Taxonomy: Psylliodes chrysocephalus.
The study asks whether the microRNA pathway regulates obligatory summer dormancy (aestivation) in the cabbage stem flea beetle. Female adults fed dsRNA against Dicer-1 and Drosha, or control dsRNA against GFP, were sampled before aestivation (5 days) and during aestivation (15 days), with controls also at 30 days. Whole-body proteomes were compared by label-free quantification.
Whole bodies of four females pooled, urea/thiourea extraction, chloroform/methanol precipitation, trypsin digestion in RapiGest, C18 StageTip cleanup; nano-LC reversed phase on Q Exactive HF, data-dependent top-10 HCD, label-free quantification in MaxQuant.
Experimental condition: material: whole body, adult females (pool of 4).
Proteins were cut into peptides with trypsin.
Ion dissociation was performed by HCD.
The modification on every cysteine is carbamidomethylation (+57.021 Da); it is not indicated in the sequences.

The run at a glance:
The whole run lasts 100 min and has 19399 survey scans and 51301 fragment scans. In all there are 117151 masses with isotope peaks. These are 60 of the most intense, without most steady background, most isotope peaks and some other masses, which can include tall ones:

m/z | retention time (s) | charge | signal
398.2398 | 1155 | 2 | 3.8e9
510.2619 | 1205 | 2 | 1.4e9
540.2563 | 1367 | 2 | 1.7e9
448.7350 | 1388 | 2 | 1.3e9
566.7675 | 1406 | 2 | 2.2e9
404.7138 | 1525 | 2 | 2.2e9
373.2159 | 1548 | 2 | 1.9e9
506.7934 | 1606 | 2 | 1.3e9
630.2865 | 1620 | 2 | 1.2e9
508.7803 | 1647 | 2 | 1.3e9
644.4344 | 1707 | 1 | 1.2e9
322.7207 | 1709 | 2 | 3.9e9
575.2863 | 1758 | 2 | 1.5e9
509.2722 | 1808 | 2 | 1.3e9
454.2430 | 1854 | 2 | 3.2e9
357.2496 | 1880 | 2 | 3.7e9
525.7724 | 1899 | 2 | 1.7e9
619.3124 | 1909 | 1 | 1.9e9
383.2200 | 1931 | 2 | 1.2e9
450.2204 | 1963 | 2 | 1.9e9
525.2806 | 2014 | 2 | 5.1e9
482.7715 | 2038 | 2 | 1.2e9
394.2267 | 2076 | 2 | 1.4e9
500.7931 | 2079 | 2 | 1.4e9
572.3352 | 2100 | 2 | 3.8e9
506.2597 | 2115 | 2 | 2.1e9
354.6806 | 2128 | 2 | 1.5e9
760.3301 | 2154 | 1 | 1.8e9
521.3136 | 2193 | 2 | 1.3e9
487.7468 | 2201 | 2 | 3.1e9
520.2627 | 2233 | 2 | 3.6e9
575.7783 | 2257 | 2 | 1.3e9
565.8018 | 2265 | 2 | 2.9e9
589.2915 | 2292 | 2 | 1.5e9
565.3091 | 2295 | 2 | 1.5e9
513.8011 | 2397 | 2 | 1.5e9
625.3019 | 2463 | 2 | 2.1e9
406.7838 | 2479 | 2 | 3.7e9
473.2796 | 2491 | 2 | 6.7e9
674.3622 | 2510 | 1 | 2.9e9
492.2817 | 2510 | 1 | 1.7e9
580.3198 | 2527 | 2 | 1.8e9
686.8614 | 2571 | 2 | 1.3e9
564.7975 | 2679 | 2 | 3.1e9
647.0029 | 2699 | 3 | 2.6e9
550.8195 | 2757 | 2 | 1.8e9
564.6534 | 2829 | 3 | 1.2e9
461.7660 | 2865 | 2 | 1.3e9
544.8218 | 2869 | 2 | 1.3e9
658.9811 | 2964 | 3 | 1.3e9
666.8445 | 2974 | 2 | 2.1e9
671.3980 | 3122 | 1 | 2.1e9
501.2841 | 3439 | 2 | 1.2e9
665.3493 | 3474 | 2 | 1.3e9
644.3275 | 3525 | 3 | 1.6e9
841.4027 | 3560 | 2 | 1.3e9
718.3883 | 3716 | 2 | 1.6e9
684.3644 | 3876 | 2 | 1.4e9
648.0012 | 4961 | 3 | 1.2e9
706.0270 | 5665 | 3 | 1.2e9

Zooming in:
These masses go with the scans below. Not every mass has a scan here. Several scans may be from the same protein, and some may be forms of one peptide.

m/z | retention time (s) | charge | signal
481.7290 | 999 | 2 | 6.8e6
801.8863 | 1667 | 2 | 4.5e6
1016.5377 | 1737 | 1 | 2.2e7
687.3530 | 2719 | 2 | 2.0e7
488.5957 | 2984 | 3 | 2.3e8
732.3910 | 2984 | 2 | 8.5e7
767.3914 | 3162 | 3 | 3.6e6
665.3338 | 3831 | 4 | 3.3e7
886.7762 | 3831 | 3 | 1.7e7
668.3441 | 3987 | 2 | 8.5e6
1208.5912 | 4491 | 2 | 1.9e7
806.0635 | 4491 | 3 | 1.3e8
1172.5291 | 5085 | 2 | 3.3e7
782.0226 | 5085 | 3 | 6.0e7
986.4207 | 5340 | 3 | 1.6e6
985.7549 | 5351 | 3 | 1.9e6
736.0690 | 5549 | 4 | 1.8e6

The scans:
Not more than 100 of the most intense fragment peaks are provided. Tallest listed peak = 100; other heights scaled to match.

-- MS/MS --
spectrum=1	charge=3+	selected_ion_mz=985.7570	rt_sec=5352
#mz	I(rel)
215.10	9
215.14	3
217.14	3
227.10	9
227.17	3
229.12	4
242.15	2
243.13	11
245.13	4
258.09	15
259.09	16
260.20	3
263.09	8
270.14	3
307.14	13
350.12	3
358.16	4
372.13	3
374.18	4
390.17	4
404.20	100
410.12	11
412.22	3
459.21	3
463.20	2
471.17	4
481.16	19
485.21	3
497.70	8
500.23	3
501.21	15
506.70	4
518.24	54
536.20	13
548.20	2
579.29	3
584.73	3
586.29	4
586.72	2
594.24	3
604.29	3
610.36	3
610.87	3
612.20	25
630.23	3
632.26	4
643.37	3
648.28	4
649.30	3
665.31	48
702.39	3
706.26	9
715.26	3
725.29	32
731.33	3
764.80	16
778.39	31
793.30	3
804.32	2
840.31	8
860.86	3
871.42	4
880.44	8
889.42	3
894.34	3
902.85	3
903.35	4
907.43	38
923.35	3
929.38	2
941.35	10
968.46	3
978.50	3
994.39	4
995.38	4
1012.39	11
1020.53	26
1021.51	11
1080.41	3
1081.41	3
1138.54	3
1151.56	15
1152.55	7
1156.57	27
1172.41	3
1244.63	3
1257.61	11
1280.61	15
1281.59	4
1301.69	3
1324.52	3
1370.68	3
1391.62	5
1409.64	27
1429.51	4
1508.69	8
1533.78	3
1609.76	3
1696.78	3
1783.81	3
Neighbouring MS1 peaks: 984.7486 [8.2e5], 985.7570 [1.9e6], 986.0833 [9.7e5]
Assignments: 307.14 [y2]; 404.20 [y3]; 518.24 [y4]; 665.31 [y5]; 778.39 [y6]; 907.43 [y7]; 1020.53 [y8]; 1151.56 [y9]; 1280.61 [y10]; 1409.64 [y11]; 1508.69 [y12]; 1609.76 [y13]; 1696.78 [y14]; 1783.81 [y15]; 263.09 [b2]; 410.12 [b3]; 481.16 [b4]; 612.20 [b5]; 725.29 [b6]; 840.31 [b7]; 941.35 [b8]; 1012.39 [b9]; 1172.41 [b10]; 500.23 [y4-H2O]; 501.21 [y4-NH3]; 648.28 [y5-NH3]; 889.42 [y7-H2O]; 1391.62 [y11-H2O]; 548.20 [b5-CH4SO]; 923.35 [b8-H2O]; 994.39 [b9-H2O]; 1429.51 [b13-H2O]; 215.14 [internal-LE-CO]; 217.14 [internal-MI-CO]; 229.12 [internal-ID]; 243.13 [internal-LE]; 245.13 [internal-MI]; 259.09 [internal-EE]; 350.12 [internal-MM[Oxidation]A]; 358.16 [internal-VEE]; 374.18 [internal-EML]; 459.21 [internal-TVEE]; 463.20 [internal-M[Oxidation]AMI]
Possible peptides:
- MMM[Oxidation]AMIDTACSSTVEEMLEIFNPCK: 0.85
- M[Oxidation]MMAMIDTACSSTVEEMLEIFNPCK: 0.10
Too few site-determining ions to place the modification firmly.

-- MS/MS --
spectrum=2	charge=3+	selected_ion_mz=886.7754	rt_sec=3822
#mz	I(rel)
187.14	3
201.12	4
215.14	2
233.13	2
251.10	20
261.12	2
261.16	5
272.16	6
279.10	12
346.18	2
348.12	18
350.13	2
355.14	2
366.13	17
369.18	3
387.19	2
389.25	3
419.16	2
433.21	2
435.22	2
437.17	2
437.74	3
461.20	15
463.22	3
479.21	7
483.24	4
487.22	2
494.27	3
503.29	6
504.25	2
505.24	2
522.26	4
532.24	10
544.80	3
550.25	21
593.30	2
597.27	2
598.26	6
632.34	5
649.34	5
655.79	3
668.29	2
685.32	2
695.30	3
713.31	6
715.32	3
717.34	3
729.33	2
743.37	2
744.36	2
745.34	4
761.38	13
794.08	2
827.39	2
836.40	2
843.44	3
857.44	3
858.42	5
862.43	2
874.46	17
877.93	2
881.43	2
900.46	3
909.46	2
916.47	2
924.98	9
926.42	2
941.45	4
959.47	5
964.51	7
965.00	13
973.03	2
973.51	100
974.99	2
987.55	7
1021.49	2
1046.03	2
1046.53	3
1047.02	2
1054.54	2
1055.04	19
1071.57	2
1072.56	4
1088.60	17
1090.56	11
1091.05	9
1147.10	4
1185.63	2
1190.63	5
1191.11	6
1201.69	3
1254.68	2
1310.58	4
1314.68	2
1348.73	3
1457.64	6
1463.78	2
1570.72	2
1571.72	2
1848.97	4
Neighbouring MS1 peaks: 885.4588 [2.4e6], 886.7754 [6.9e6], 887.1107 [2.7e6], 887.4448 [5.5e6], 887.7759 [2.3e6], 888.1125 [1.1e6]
Assignments: 261.16 [y2]; 389.25 [y3]; 503.29 [y4]; 632.34 [y5]; 761.38 [y6]; 874.46 [y7]; 437.74 [y7++]; 987.55 [y8]; 494.27 [y8++]; 1088.60 [y9]; 544.80 [y9++]; 1201.69 [y10]; 1463.78 [y12]; 1848.97 [y15]; 924.98 [y15++]; 973.51 [y16++]; 1055.04 [y17++]; 1090.56 [y18++]; 1147.10 [y19++]; 1190.63 [y20++]; 794.08 [y20+++]; 279.10 [b2]; 366.13 [b3]; 479.21 [b4]; 550.25 [b5]; 713.31 [b6]; 1310.58 [b11]; 655.79 [b11++]; 1457.64 [b12]; 1570.72 [b13]; 836.40 [b14++]; 743.37 [y6-H2O]; 744.36 [y6-NH3]; 857.44 [y7-NH3]; 1071.57 [y9-NH3]; 916.47 [y15-NH3++]; 964.51 [y16-H2O++]; 965.00 [y16-NH3++]; 1046.03 [y17-H2O++]; 1046.53 [y17-NH3++]; 348.12 [b3-H2O]; 461.20 [b4-H2O]; 532.24 [b5-H2O]; 695.30 [b6-H2O]; 827.39 [b14-H2O++]; 251.10 [a2]; 522.26 [a5]; 685.32 [a6]; 187.14 [internal-IT-CO]; 201.12 [internal-SL]; 215.14 [internal-IT]; 233.13 [internal-YP-CO]; 261.12 [internal-YP]; 272.16 [internal-SLA]; 355.14 [internal-PPC]; 435.22 [internal-YSLA]; 483.24 [internal-PPCK]; 598.26 [internal-PPCKD]; 745.34 [internal-PPCKDF]; 1571.72 [b13 13C]
Possible peptides:
- DYSLAYPPCKDFITILEENKNK: 0.99

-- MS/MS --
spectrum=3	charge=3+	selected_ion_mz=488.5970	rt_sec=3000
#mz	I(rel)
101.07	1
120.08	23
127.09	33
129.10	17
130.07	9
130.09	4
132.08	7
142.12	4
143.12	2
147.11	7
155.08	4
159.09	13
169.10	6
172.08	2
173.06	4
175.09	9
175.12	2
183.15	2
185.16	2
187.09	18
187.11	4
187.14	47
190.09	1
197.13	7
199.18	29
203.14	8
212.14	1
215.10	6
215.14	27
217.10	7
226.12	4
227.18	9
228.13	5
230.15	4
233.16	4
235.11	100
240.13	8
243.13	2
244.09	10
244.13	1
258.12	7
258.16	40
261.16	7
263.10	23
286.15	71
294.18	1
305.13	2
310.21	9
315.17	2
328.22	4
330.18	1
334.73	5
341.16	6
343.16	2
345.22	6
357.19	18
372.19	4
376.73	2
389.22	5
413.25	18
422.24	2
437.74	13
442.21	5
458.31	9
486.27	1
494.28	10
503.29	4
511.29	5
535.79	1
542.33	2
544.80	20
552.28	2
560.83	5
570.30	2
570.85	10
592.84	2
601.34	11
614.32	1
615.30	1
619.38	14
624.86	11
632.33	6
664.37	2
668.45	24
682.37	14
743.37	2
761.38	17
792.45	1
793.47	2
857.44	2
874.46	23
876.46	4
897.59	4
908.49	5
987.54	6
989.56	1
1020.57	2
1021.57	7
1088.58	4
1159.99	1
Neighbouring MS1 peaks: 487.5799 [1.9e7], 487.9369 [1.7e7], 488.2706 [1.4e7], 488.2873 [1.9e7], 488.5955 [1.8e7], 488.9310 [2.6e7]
Relative to scan 2, this peptide measures about 1194.54 Da lighter. Recurring here: scan 2's y4, y5, y6, y7, y7++, y8, y8++ and y9++. Shifted by that mass: that scan's b12 to 263.10 (b2 here).
Assignments: 147.11 [y1]; 261.16 [y2]; 503.29 [y4]; 632.33 [y5]; 761.38 [y6]; 874.46 [y7]; 437.74 [y7++]; 987.54 [y8]; 494.28 [y8++]; 544.80 [y9++]; 601.34 [y10++]; 263.10 [b2]; 129.10 [y1-H2O]; 130.09 [y1-NH3]; 244.13 [y2-NH3]; 486.27 [y4-NH3]; 614.32 [y5-H2O]; 615.30 [y5-NH3]; 743.37 [y6-H2O]; 372.19 [y6-H2O++]; 857.44 [y7-NH3]; 535.79 [y9-H2O++]; 592.84 [y10-NH3++]; 235.11 [a2]; 310.21 [internal-ITI-H2O]; 328.22 [internal-ITI]; 120.08 [imm(F)]
Possible peptides:
- DFITILEENKNK: 0.99
Probable second peptide in the scan: VDGAVLDKLEAGFK, charge 3, m/z 487.94; its peaks: 215.10 [b2]; 294.18 [y2]; 343.16 [b4]; 422.24 [y4]; 664.37 [y6]; 1020.57 [y9]

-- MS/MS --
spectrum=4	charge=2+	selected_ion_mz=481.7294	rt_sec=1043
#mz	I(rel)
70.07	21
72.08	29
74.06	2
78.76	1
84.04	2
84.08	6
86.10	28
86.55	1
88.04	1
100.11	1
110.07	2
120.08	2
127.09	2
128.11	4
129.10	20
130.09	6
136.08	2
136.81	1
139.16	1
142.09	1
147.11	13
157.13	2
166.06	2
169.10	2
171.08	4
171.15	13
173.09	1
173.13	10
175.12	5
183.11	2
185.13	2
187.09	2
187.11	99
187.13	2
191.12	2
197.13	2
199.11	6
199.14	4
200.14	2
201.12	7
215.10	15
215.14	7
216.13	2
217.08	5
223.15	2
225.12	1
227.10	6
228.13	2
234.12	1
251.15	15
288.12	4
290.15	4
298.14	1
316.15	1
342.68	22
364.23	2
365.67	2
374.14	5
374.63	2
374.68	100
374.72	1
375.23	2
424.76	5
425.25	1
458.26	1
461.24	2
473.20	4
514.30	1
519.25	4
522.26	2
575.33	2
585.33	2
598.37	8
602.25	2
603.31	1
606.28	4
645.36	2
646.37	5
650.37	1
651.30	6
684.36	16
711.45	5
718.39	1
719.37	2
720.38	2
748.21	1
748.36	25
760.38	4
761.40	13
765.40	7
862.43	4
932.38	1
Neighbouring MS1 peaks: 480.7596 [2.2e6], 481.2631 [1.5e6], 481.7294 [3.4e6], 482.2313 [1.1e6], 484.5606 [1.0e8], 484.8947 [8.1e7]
Assignments: 147.11 [y1]; 522.26 [y4]; 651.30 [y5]; 748.36 [y6]; 374.68 [y6++]; 215.10 [b2]; 129.10 [y1-H2O]; 130.09 [y1-NH3]; 458.26 [y4-CH4SO]; 684.36 [y6-CH4SO]; 342.68 [y6-CH4SO++]; 88.04 [a1]; 187.11 [a2]; 197.13 [internal-VP]; 199.11 [internal-PE-CO]; 227.10 [internal-PE]; 374.14 [internal-PEM[Oxidation]]; 473.20 [internal-VPEM[Oxidation]]; 602.25 [internal-PEM[Oxidation]VE]; 70.07 [imm(P)]; 72.08 [imm(V)]; 84.04 [imm(E-H2O)]; 84.08 [imm(K-NH3)]
Possible peptides:
- DVPEM[Oxidation]VEK: 0.98

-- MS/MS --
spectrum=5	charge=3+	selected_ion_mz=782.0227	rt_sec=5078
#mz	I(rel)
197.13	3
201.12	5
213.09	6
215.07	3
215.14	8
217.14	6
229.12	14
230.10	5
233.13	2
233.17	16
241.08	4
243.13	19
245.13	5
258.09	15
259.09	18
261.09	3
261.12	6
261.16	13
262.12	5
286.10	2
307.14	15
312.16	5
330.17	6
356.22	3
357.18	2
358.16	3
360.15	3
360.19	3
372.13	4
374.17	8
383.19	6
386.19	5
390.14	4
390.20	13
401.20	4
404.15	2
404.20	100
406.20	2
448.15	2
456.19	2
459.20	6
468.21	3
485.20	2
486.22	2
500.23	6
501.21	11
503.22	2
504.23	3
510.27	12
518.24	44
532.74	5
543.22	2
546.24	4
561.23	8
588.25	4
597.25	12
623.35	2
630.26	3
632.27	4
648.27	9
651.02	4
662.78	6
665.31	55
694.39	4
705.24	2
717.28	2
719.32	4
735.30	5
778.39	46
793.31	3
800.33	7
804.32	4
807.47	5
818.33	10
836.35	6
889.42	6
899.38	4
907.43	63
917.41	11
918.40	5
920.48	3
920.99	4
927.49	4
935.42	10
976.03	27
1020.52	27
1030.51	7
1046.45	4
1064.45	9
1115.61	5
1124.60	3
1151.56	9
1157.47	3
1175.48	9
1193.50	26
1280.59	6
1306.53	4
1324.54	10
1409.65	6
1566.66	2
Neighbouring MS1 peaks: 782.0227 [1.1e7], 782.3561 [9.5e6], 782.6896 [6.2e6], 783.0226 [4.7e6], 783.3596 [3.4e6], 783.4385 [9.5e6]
Against scan 1, this peptide measures about 611.20 Da lighter. The peaks in common include that scan's y4, y5, y6, y7, y8, y9, y10 and y11.
Assignments: 307.14 [y2]; 404.20 [y3]; 518.24 [y4]; 665.31 [y5]; 778.39 [y6]; 907.43 [y7]; 1020.52 [y8]; 1151.56 [y9]; 1280.59 [y10]; 1409.65 [y11]; 229.12 [b2]; 330.17 [b3]; 401.20 [b4]; 561.23 [b5]; 648.27 [b6]; 735.30 [b7]; 836.35 [b8]; 935.42 [b9]; 1064.45 [b10]; 1193.50 [b11]; 1324.54 [b12]; 1566.66 [b14]; 386.19 [y3-H2O]; 500.23 [y4-H2O]; 501.21 [y4-NH3]; 889.42 [y7-H2O]; 312.16 [b3-H2O]; 383.19 [b4-H2O]; 543.22 [b5-H2O]; 630.26 [b6-H2O]; 818.33 [b8-H2O]; 917.41 [b9-H2O]; 1046.45 [b10-H2O]; 1306.53 [b12-H2O]; 201.12 [a2]; 215.14 [internal-LE-CO]; 217.14 [internal-ML-CO]; 230.10 [internal-PC-CO]; 233.17 [internal-IF-CO]; 241.08 [internal-EE-H2O]; 243.13 [internal-LE]; 245.13 [internal-ML]; 258.09 [internal-PC]; 259.09 [internal-EE]; 261.09 [internal-EM]; 261.16 [internal-IF]; 262.12 [internal-FN]; 356.22 [internal-LEI]; 358.16 [internal-VEE]; 374.17 [internal-EML]; 390.20 [internal-EIF]; 448.15 [internal-DTAC]; 503.22 [internal-EEML]
Possible peptides:
- IDTACSSTVEEMLEIFNPCK: 0.99

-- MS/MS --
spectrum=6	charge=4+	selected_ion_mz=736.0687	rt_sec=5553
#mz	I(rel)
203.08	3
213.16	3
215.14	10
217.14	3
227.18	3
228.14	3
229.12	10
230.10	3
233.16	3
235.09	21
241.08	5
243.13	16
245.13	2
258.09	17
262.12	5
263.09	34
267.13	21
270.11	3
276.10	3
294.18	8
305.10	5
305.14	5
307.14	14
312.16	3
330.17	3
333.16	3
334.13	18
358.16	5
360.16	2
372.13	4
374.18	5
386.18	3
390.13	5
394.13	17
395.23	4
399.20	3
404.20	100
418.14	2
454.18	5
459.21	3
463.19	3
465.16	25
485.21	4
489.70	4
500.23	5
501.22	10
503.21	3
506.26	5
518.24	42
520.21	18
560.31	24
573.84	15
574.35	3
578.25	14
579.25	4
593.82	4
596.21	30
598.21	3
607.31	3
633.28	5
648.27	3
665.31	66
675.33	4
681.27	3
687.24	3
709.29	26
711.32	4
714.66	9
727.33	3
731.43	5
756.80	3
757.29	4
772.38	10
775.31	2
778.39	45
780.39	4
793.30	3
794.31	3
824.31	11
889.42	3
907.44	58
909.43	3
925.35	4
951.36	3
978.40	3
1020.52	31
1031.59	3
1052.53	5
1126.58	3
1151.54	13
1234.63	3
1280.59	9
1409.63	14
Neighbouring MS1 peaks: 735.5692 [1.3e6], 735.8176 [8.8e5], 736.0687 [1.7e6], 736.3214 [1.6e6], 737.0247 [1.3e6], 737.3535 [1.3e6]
Assignments: 307.14 [y2]; 404.20 [y3]; 518.24 [y4]; 665.31 [y5]; 333.16 [y5++]; 778.39 [y6]; 907.44 [y7]; 1020.52 [y8]; 1151.54 [y9]; 1280.59 [y10]; 1409.63 [y11]; 263.09 [b2]; 394.13 [b3]; 465.16 [b4]; 596.21 [b5]; 709.29 [b6]; 824.31 [b7]; 386.18 [y3-H2O]; 500.23 [y4-H2O]; 501.22 [y4-NH3]; 648.27 [y5-NH3]; 889.42 [y7-H2O]; 978.40 [b9-H2O]; 235.09 [a2]; 203.08 [internal-MA]; 215.14 [internal-LE-CO]; 217.14 [internal-MI-CO]; 229.12 [internal-ID]; 243.13 [internal-LE]; 245.13 [internal-MI]; 262.12 [internal-FN]; 312.16 [internal-IDT-H2O]; 330.17 [internal-IDT]; 334.13 [internal-MMA]; 358.16 [internal-VEE]; 360.16 [internal-MID]; 372.13 [internal-NPC]; 374.18 [internal-EML]; 390.13 [internal-EEM]; 459.21 [internal-TVEE]
Possible peptides:
- MMMAMIDTACSSTVEEMLEIFNPCK via the M+2 peak: 0.99

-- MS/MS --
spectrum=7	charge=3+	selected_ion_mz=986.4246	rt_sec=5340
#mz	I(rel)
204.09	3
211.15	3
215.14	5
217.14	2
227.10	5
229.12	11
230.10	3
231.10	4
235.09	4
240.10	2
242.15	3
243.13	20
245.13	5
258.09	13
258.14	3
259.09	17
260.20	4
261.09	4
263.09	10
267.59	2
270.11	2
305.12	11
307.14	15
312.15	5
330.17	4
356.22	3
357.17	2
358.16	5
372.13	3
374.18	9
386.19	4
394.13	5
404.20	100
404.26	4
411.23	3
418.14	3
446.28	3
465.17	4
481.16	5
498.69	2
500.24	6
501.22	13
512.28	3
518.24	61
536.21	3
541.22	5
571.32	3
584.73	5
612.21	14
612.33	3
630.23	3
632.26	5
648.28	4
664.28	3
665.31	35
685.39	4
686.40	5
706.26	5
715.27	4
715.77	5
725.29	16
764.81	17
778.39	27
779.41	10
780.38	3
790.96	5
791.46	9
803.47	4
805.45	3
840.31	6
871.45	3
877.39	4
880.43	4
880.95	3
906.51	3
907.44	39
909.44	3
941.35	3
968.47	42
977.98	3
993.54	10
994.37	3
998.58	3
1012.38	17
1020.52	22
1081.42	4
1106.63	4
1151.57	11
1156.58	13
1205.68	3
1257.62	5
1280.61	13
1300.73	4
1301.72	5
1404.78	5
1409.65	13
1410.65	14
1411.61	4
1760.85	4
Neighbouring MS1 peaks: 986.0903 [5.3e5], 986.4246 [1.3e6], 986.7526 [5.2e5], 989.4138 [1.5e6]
Assignments: 307.14 [y2]; 404.20 [y3]; 518.24 [y4]; 665.31 [y5]; 778.39 [y6]; 907.44 [y7]; 1020.52 [y8]; 1151.57 [y9]; 1280.61 [y10]; 1409.65 [y11]; 263.09 [b2]; 394.13 [b3]; 465.17 [b4]; 612.21 [b5]; 725.29 [b6]; 840.31 [b7]; 941.35 [b8]; 1012.38 [b9]; 501.22 [y4-NH3]; 648.28 [y5-NH3]; 994.37 [b9-H2O]; 235.09 [a2]; 215.14 [internal-LE-CO]; 217.14 [internal-ML-CO]; 229.12 [internal-ID]; 230.10 [internal-PC-CO]; 231.10 [internal-EE-CO]; 243.13 [internal-LE]; 245.13 [internal-ML]; 258.09 [internal-PC]; 259.09 [internal-EE]; 261.09 [internal-EM]; 312.15 [internal-IDT-H2O]; 330.17 [internal-IDT]; 356.22 [internal-LEI]; 358.16 [internal-VEE]; 374.18 [internal-EML]; 481.16 [internal-MMAM[Oxidation]]; 1410.65 [y11 13C]
Possible peptides:
- MMMAM[Oxidation]IDTACSSTVEEMLEIFNPCK via the M+2 peak: 0.85
- MMM[Oxidation]AMIDTACSSTVEEMLEIFNPCK via the M+2 peak: 0.15
Too few site-determining ions to place the modification firmly.

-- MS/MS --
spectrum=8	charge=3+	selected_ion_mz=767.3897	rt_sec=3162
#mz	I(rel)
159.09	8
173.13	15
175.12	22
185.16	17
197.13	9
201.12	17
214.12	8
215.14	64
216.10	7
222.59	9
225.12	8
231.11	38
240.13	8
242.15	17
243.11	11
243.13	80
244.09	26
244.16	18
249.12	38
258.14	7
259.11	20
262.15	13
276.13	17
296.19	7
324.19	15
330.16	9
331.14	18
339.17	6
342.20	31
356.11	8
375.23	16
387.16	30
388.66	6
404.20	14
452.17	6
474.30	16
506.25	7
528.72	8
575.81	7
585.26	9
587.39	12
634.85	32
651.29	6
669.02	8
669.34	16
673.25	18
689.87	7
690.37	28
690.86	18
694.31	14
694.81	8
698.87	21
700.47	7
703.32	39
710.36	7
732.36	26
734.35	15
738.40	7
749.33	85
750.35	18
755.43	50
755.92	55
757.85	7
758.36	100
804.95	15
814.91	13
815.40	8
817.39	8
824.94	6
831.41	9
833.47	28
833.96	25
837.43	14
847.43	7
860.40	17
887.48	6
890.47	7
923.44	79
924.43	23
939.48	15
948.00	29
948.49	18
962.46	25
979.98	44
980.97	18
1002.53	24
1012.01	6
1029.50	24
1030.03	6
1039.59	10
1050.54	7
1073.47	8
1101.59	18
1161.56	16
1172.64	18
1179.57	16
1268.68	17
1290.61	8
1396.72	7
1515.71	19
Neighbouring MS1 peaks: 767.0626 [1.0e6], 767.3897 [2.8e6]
Assignments: 506.25 [y4]; 732.36 [y6]; 831.41 [y7]; 1161.56 [y10]; 1290.61 [y11]; 1515.71 [y13]; 758.36 [y13++]; 814.91 [y14++]; 923.44 [y16++]; 979.98 [y17++]; 1029.50 [y18++]; 243.13 [b2]; 342.20 [b3]; 258.14 [y2-H2O]; 225.12 [b2-H2O]; 324.19 [b3-H2O]; 669.34 [b12-NH3++]; 215.14 [a2]; 331.14 [internal-IGC]
Possible peptides:
- ELVIGCLPQESKDVPEMVEK: 0.90

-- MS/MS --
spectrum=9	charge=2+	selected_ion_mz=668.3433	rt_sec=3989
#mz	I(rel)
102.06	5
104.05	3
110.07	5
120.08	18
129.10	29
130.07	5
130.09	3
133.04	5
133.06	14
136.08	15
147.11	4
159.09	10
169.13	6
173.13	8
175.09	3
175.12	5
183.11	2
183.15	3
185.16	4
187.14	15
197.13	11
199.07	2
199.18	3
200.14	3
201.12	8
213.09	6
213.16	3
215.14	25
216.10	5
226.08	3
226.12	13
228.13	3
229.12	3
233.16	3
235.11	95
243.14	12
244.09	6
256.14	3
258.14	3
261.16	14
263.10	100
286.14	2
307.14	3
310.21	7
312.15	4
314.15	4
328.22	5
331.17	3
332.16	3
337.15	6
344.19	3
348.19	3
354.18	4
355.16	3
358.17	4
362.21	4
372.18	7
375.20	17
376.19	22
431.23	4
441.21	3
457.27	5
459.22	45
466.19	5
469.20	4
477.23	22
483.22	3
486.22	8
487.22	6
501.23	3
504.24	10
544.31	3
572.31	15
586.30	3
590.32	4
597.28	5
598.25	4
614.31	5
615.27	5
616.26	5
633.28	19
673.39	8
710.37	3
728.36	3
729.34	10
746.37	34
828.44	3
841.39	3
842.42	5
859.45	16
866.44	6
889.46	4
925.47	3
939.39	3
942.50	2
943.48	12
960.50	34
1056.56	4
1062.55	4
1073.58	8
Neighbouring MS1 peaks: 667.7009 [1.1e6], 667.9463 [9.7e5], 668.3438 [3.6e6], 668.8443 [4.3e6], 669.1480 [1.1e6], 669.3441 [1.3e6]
Relative to scan 3, this peptide measures about 128.10 Da lighter. Shared peaks include scan 3's b2. Shifted by that mass: scan 3's y2 to 133.06 (y1 here), y4 to 375.20 (y3 here), y5 to 504.24 (y4 here), y6 to 633.28 (y5 here), y7 to 746.37 (y6 here).
Assignments: 133.06 [y1]; 261.16 [y2]; 375.20 [y3]; 504.24 [y4]; 633.28 [y5]; 746.37 [y6]; 859.45 [y7]; 960.50 [y8]; 1073.58 [y9]; 263.10 [b2]; 376.19 [b3]; 477.23 [b4]; 487.22 [y4-NH3]; 615.27 [y5-H2O]; 616.26 [y5-NH3]; 729.34 [y6-NH3]; 842.42 [y7-NH3]; 942.50 [y8-H2O]; 1056.56 [y9-NH3]; 358.17 [b3-H2O]; 459.22 [b4-H2O]; 572.31 [b5-H2O]; 943.48 [b8-H2O]; 235.11 [a2]; 348.19 [a3]; 187.14 [internal-IT-CO]; 197.13 [internal-IT-H2O]; 215.14 [internal-IT]; 216.10 [internal-EN-CO]; 226.08 [internal-EN-H2O]; 244.09 [internal-EN]; 310.21 [internal-ITI-H2O]; 328.22 [internal-ITI]; 344.19 [internal-FIT-H2O]; 362.21 [internal-FIT]; 457.27 [internal-TILE]; 501.23 [internal-EENK]; 102.06 [imm(E)]; 120.08 [imm(F)]
Possible peptides:
- DFITILEENKN: 0.99

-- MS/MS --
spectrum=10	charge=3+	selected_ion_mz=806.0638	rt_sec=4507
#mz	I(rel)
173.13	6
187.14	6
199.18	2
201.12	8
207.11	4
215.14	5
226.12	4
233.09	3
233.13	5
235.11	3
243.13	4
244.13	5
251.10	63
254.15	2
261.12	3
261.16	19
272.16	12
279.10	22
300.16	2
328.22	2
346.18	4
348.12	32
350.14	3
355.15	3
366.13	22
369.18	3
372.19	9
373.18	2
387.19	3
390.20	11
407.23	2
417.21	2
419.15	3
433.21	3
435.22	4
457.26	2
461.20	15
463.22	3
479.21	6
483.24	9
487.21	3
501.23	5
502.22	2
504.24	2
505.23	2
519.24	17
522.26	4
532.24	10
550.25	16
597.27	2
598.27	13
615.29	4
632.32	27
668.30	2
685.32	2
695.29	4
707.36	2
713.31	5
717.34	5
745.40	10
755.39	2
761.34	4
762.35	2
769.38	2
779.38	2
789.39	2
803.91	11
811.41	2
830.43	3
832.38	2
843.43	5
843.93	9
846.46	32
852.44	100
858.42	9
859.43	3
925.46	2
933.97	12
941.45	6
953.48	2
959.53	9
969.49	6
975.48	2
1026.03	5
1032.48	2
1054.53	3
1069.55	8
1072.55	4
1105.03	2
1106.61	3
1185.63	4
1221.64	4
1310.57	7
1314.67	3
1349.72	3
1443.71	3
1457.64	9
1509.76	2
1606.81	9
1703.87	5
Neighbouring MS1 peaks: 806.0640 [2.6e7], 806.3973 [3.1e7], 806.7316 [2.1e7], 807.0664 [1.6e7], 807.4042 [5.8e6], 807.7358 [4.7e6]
Relative to scan 2, this peptide measures about 242.13 Da lighter. Shared peaks include scan 2's b2, b3, b4, b5, b6, b11, b12 and y2. Moved by the same mass: that scan's y5 to 390.20 (y3 here), y6 to 519.24 (y4 here), y7 to 632.32 (y5 here), y8 to 745.40 (y6 here), y9 to 846.46 (y7 here).
Assignments: 261.16 [y2]; 390.20 [y3]; 519.24 [y4]; 632.32 [y5]; 745.40 [y6]; 846.46 [y7]; 1106.61 [y9]; 1221.64 [y10]; 1349.72 [y11]; 1509.76 [y12]; 755.39 [y12++]; 1606.81 [y13]; 803.91 [y13++]; 1703.87 [y14]; 852.44 [y14++]; 933.97 [y15++]; 969.49 [y16++]; 1026.03 [y17++]; 1069.55 [y18++]; 279.10 [b2]; 366.13 [b3]; 479.21 [b4]; 550.25 [b5]; 713.31 [b6]; 1310.57 [b11]; 1457.64 [b12]; 244.13 [y2-NH3]; 372.19 [y3-H2O]; 501.23 [y4-H2O]; 615.29 [y5-NH3]; 843.43 [y14-H2O++]; 843.93 [y14-NH3++]; 348.12 [b3-H2O]; 461.20 [b4-H2O]; 532.24 [b5-H2O]; 251.10 [a2]; 522.26 [a5]; 685.32 [a6]; 173.13 [internal-SL-CO]; 187.14 [internal-IT-CO]; 201.12 [internal-SL]; 207.11 [internal-AY-CO]; 215.14 [internal-IT]; 233.13 [internal-YP-CO]; 235.11 [internal-AY]; 243.13 [internal-LE]; 254.15 [internal-SLA-H2O]; 261.12 [internal-YP]; 272.16 [internal-SLA]; 328.22 [internal-ITI]; 435.22 [internal-YSLA]; 457.26 [internal-TILE]; 483.24 [internal-PPCK]; 598.27 [internal-PPCKD]
Possible peptides:
- DYSLAYPPCKDFITILEENK: 0.99

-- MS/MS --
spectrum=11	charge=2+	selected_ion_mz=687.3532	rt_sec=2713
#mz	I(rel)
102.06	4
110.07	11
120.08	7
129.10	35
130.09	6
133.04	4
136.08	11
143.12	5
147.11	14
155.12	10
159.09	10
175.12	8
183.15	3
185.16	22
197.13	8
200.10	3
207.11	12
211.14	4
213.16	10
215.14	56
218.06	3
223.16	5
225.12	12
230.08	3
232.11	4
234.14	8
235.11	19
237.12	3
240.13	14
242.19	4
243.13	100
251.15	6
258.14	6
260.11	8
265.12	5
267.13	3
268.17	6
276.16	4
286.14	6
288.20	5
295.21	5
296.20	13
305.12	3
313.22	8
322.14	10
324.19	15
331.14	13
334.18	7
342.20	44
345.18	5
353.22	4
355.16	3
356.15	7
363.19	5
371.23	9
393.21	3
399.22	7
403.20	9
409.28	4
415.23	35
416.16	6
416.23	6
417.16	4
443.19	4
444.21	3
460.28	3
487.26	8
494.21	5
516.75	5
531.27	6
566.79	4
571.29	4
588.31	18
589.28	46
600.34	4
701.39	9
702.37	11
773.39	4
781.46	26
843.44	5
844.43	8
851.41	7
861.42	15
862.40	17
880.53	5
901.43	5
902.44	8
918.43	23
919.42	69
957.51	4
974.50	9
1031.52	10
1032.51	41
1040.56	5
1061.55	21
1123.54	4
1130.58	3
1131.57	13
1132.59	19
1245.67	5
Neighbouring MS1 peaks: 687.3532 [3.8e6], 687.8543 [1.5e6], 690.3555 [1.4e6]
Compared with scan 8, the neutral mass is about 926.46 Da lighter. Shared peaks include that scan's b2 and b3. Shifted by that mass, divided by the ion's charge: that scan's y17++ to 516.75 (y9++ here).
Assignments: 147.11 [y1]; 234.14 [y2]; 363.19 [y3]; 589.28 [y5]; 702.37 [y6]; 862.40 [y7]; 919.42 [y8]; 1032.51 [y9]; 516.75 [y9++]; 1131.57 [y10]; 243.13 [b2]; 342.20 [b3]; 129.10 [y1-H2O]; 130.09 [y1-NH3]; 345.18 [y3-H2O]; 225.12 [b2-H2O]; 324.19 [b3-H2O]; 1123.54 [b10-NH3]; 102.06 [a1]; 215.14 [a2]; 183.15 [internal-LP-CO]; 185.16 [internal-LV-CO]; 211.14 [internal-LP]; 213.16 [internal-LV]; 218.06 [internal-GC]; 331.14 [internal-IGC]; 356.15 [internal-PQ[Deamidated]E]; 133.04 [imm(C(cam))]
Possible peptides:
- ELVIGCLPQ[Deamidated]ESK: 0.98

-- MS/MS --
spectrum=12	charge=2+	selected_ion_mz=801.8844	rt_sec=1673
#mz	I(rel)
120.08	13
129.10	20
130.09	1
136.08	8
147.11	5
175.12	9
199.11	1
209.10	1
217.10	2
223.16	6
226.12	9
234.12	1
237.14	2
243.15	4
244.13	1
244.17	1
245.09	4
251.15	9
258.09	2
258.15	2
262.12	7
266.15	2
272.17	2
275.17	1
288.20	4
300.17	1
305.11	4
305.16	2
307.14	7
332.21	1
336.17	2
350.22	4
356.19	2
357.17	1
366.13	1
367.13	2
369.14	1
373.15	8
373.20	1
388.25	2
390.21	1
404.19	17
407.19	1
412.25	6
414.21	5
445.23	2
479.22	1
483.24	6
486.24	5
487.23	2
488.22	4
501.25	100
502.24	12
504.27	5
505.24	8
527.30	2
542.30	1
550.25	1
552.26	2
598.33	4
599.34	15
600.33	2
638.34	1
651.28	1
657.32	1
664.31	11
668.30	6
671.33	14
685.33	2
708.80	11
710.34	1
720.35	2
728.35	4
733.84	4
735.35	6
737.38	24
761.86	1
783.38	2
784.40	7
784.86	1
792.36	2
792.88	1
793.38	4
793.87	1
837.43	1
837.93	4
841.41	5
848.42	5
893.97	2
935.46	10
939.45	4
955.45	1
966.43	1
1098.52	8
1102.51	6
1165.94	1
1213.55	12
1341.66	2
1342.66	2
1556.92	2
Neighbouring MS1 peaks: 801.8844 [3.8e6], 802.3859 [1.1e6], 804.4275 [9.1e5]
Assignments: 147.11 [y1]; 307.14 [y2]; 404.19 [y3]; 501.25 [y4]; 664.31 [y5]; 735.35 [y6]; 848.42 [y7]; 935.46 [y8]; 1098.52 [y9]; 1213.55 [y10]; 1341.66 [y11]; 671.33 [y11++]; 728.35 [y12++]; 262.12 [b2]; 390.21 [b3]; 505.24 [b4]; 668.30 [b5]; 939.45 [b8]; 1102.51 [b9]; 129.10 [y1-H2O]; 130.09 [y1-NH3]; 483.24 [y4-H2O]; 245.09 [b2-NH3]; 487.23 [b4-H2O]; 488.22 [b4-NH3]; 651.28 [b5-NH3]; 234.12 [a2]; 792.88 [precursor-H2O++]; 793.38 [precursor-NH3++]; 243.15 [internal-NK]; 244.13 [internal-KD]; 258.09 [internal-PC]; 366.13 [internal-DYS]; 407.19 [internal-KDY]; 120.08 [imm(F)]; 136.08 [imm(Y)]; 1342.66 [y11 13C]
Possible peptides:
- FNKDYSLAYPPCK: 0.99

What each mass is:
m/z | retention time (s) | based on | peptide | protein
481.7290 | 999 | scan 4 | DVPEM[Oxidation]VEK | Uncharacterized protein (A0A9P0CHA6)
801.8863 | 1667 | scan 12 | FNKDYSLAYPPCK | Uncharacterized protein (A0A9P0CHA6)
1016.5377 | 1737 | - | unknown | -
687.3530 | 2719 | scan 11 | ELVIGCLPQ[Deamidated]ESK | Uncharacterized protein (A0A9P0CHA6)
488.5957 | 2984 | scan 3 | DFITILEENKNK | Uncharacterized protein (A0A9P0CHA6)
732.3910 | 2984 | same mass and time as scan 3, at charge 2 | DFITILEENKNK | Uncharacterized protein (A0A9P0CHA6)
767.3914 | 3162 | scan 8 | ELVIGCLPQESKDVPEMVEK | Uncharacterized protein (A0A9P0CHA6)
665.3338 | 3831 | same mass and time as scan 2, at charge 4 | DYSLAYPPCKDFITILEENKNK | Uncharacterized protein (A0A9P0CHA6)
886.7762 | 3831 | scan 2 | DYSLAYPPCKDFITILEENKNK | Uncharacterized protein (A0A9P0CHA6)
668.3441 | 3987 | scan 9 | DFITILEENKN | Uncharacterized protein (A0A9P0CHA6)
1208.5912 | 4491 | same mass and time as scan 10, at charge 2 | DYSLAYPPCKDFITILEENK | Uncharacterized protein (A0A9P0CHA6)
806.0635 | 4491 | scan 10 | DYSLAYPPCKDFITILEENK | Uncharacterized protein (A0A9P0CHA6)
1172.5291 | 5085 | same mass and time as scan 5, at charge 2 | IDTACSSTVEEMLEIFNPCK | Uncharacterized protein (A0A9P0CHA6)
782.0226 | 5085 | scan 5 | IDTACSSTVEEMLEIFNPCK | Uncharacterized protein (A0A9P0CHA6)
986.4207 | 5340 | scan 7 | MMMAM[Oxidation]IDTACSSTVEEMLEIFNPCK via the M+2 peak (site uncertain) | Uncharacterized protein (A0A9P0CHA6)
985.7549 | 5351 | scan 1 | MMM[Oxidation]AMIDTACSSTVEEMLEIFNPCK (site uncertain) | Uncharacterized protein (A0A9P0CHA6)
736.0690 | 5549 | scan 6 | MMMAMIDTACSSTVEEMLEIFNPCK via the M+2 peak | Uncharacterized protein (A0A9P0CHA6)

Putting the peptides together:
- Scans 1, 2, 3, 4, 5, 6, 7, 8, 9, 10, 11 and 12: 10 peptides of Uncharacterized protein (PSYICH_LOCUS2493, A0A9P0CHA6). These scans cover residues 106-175 of its 227 residues.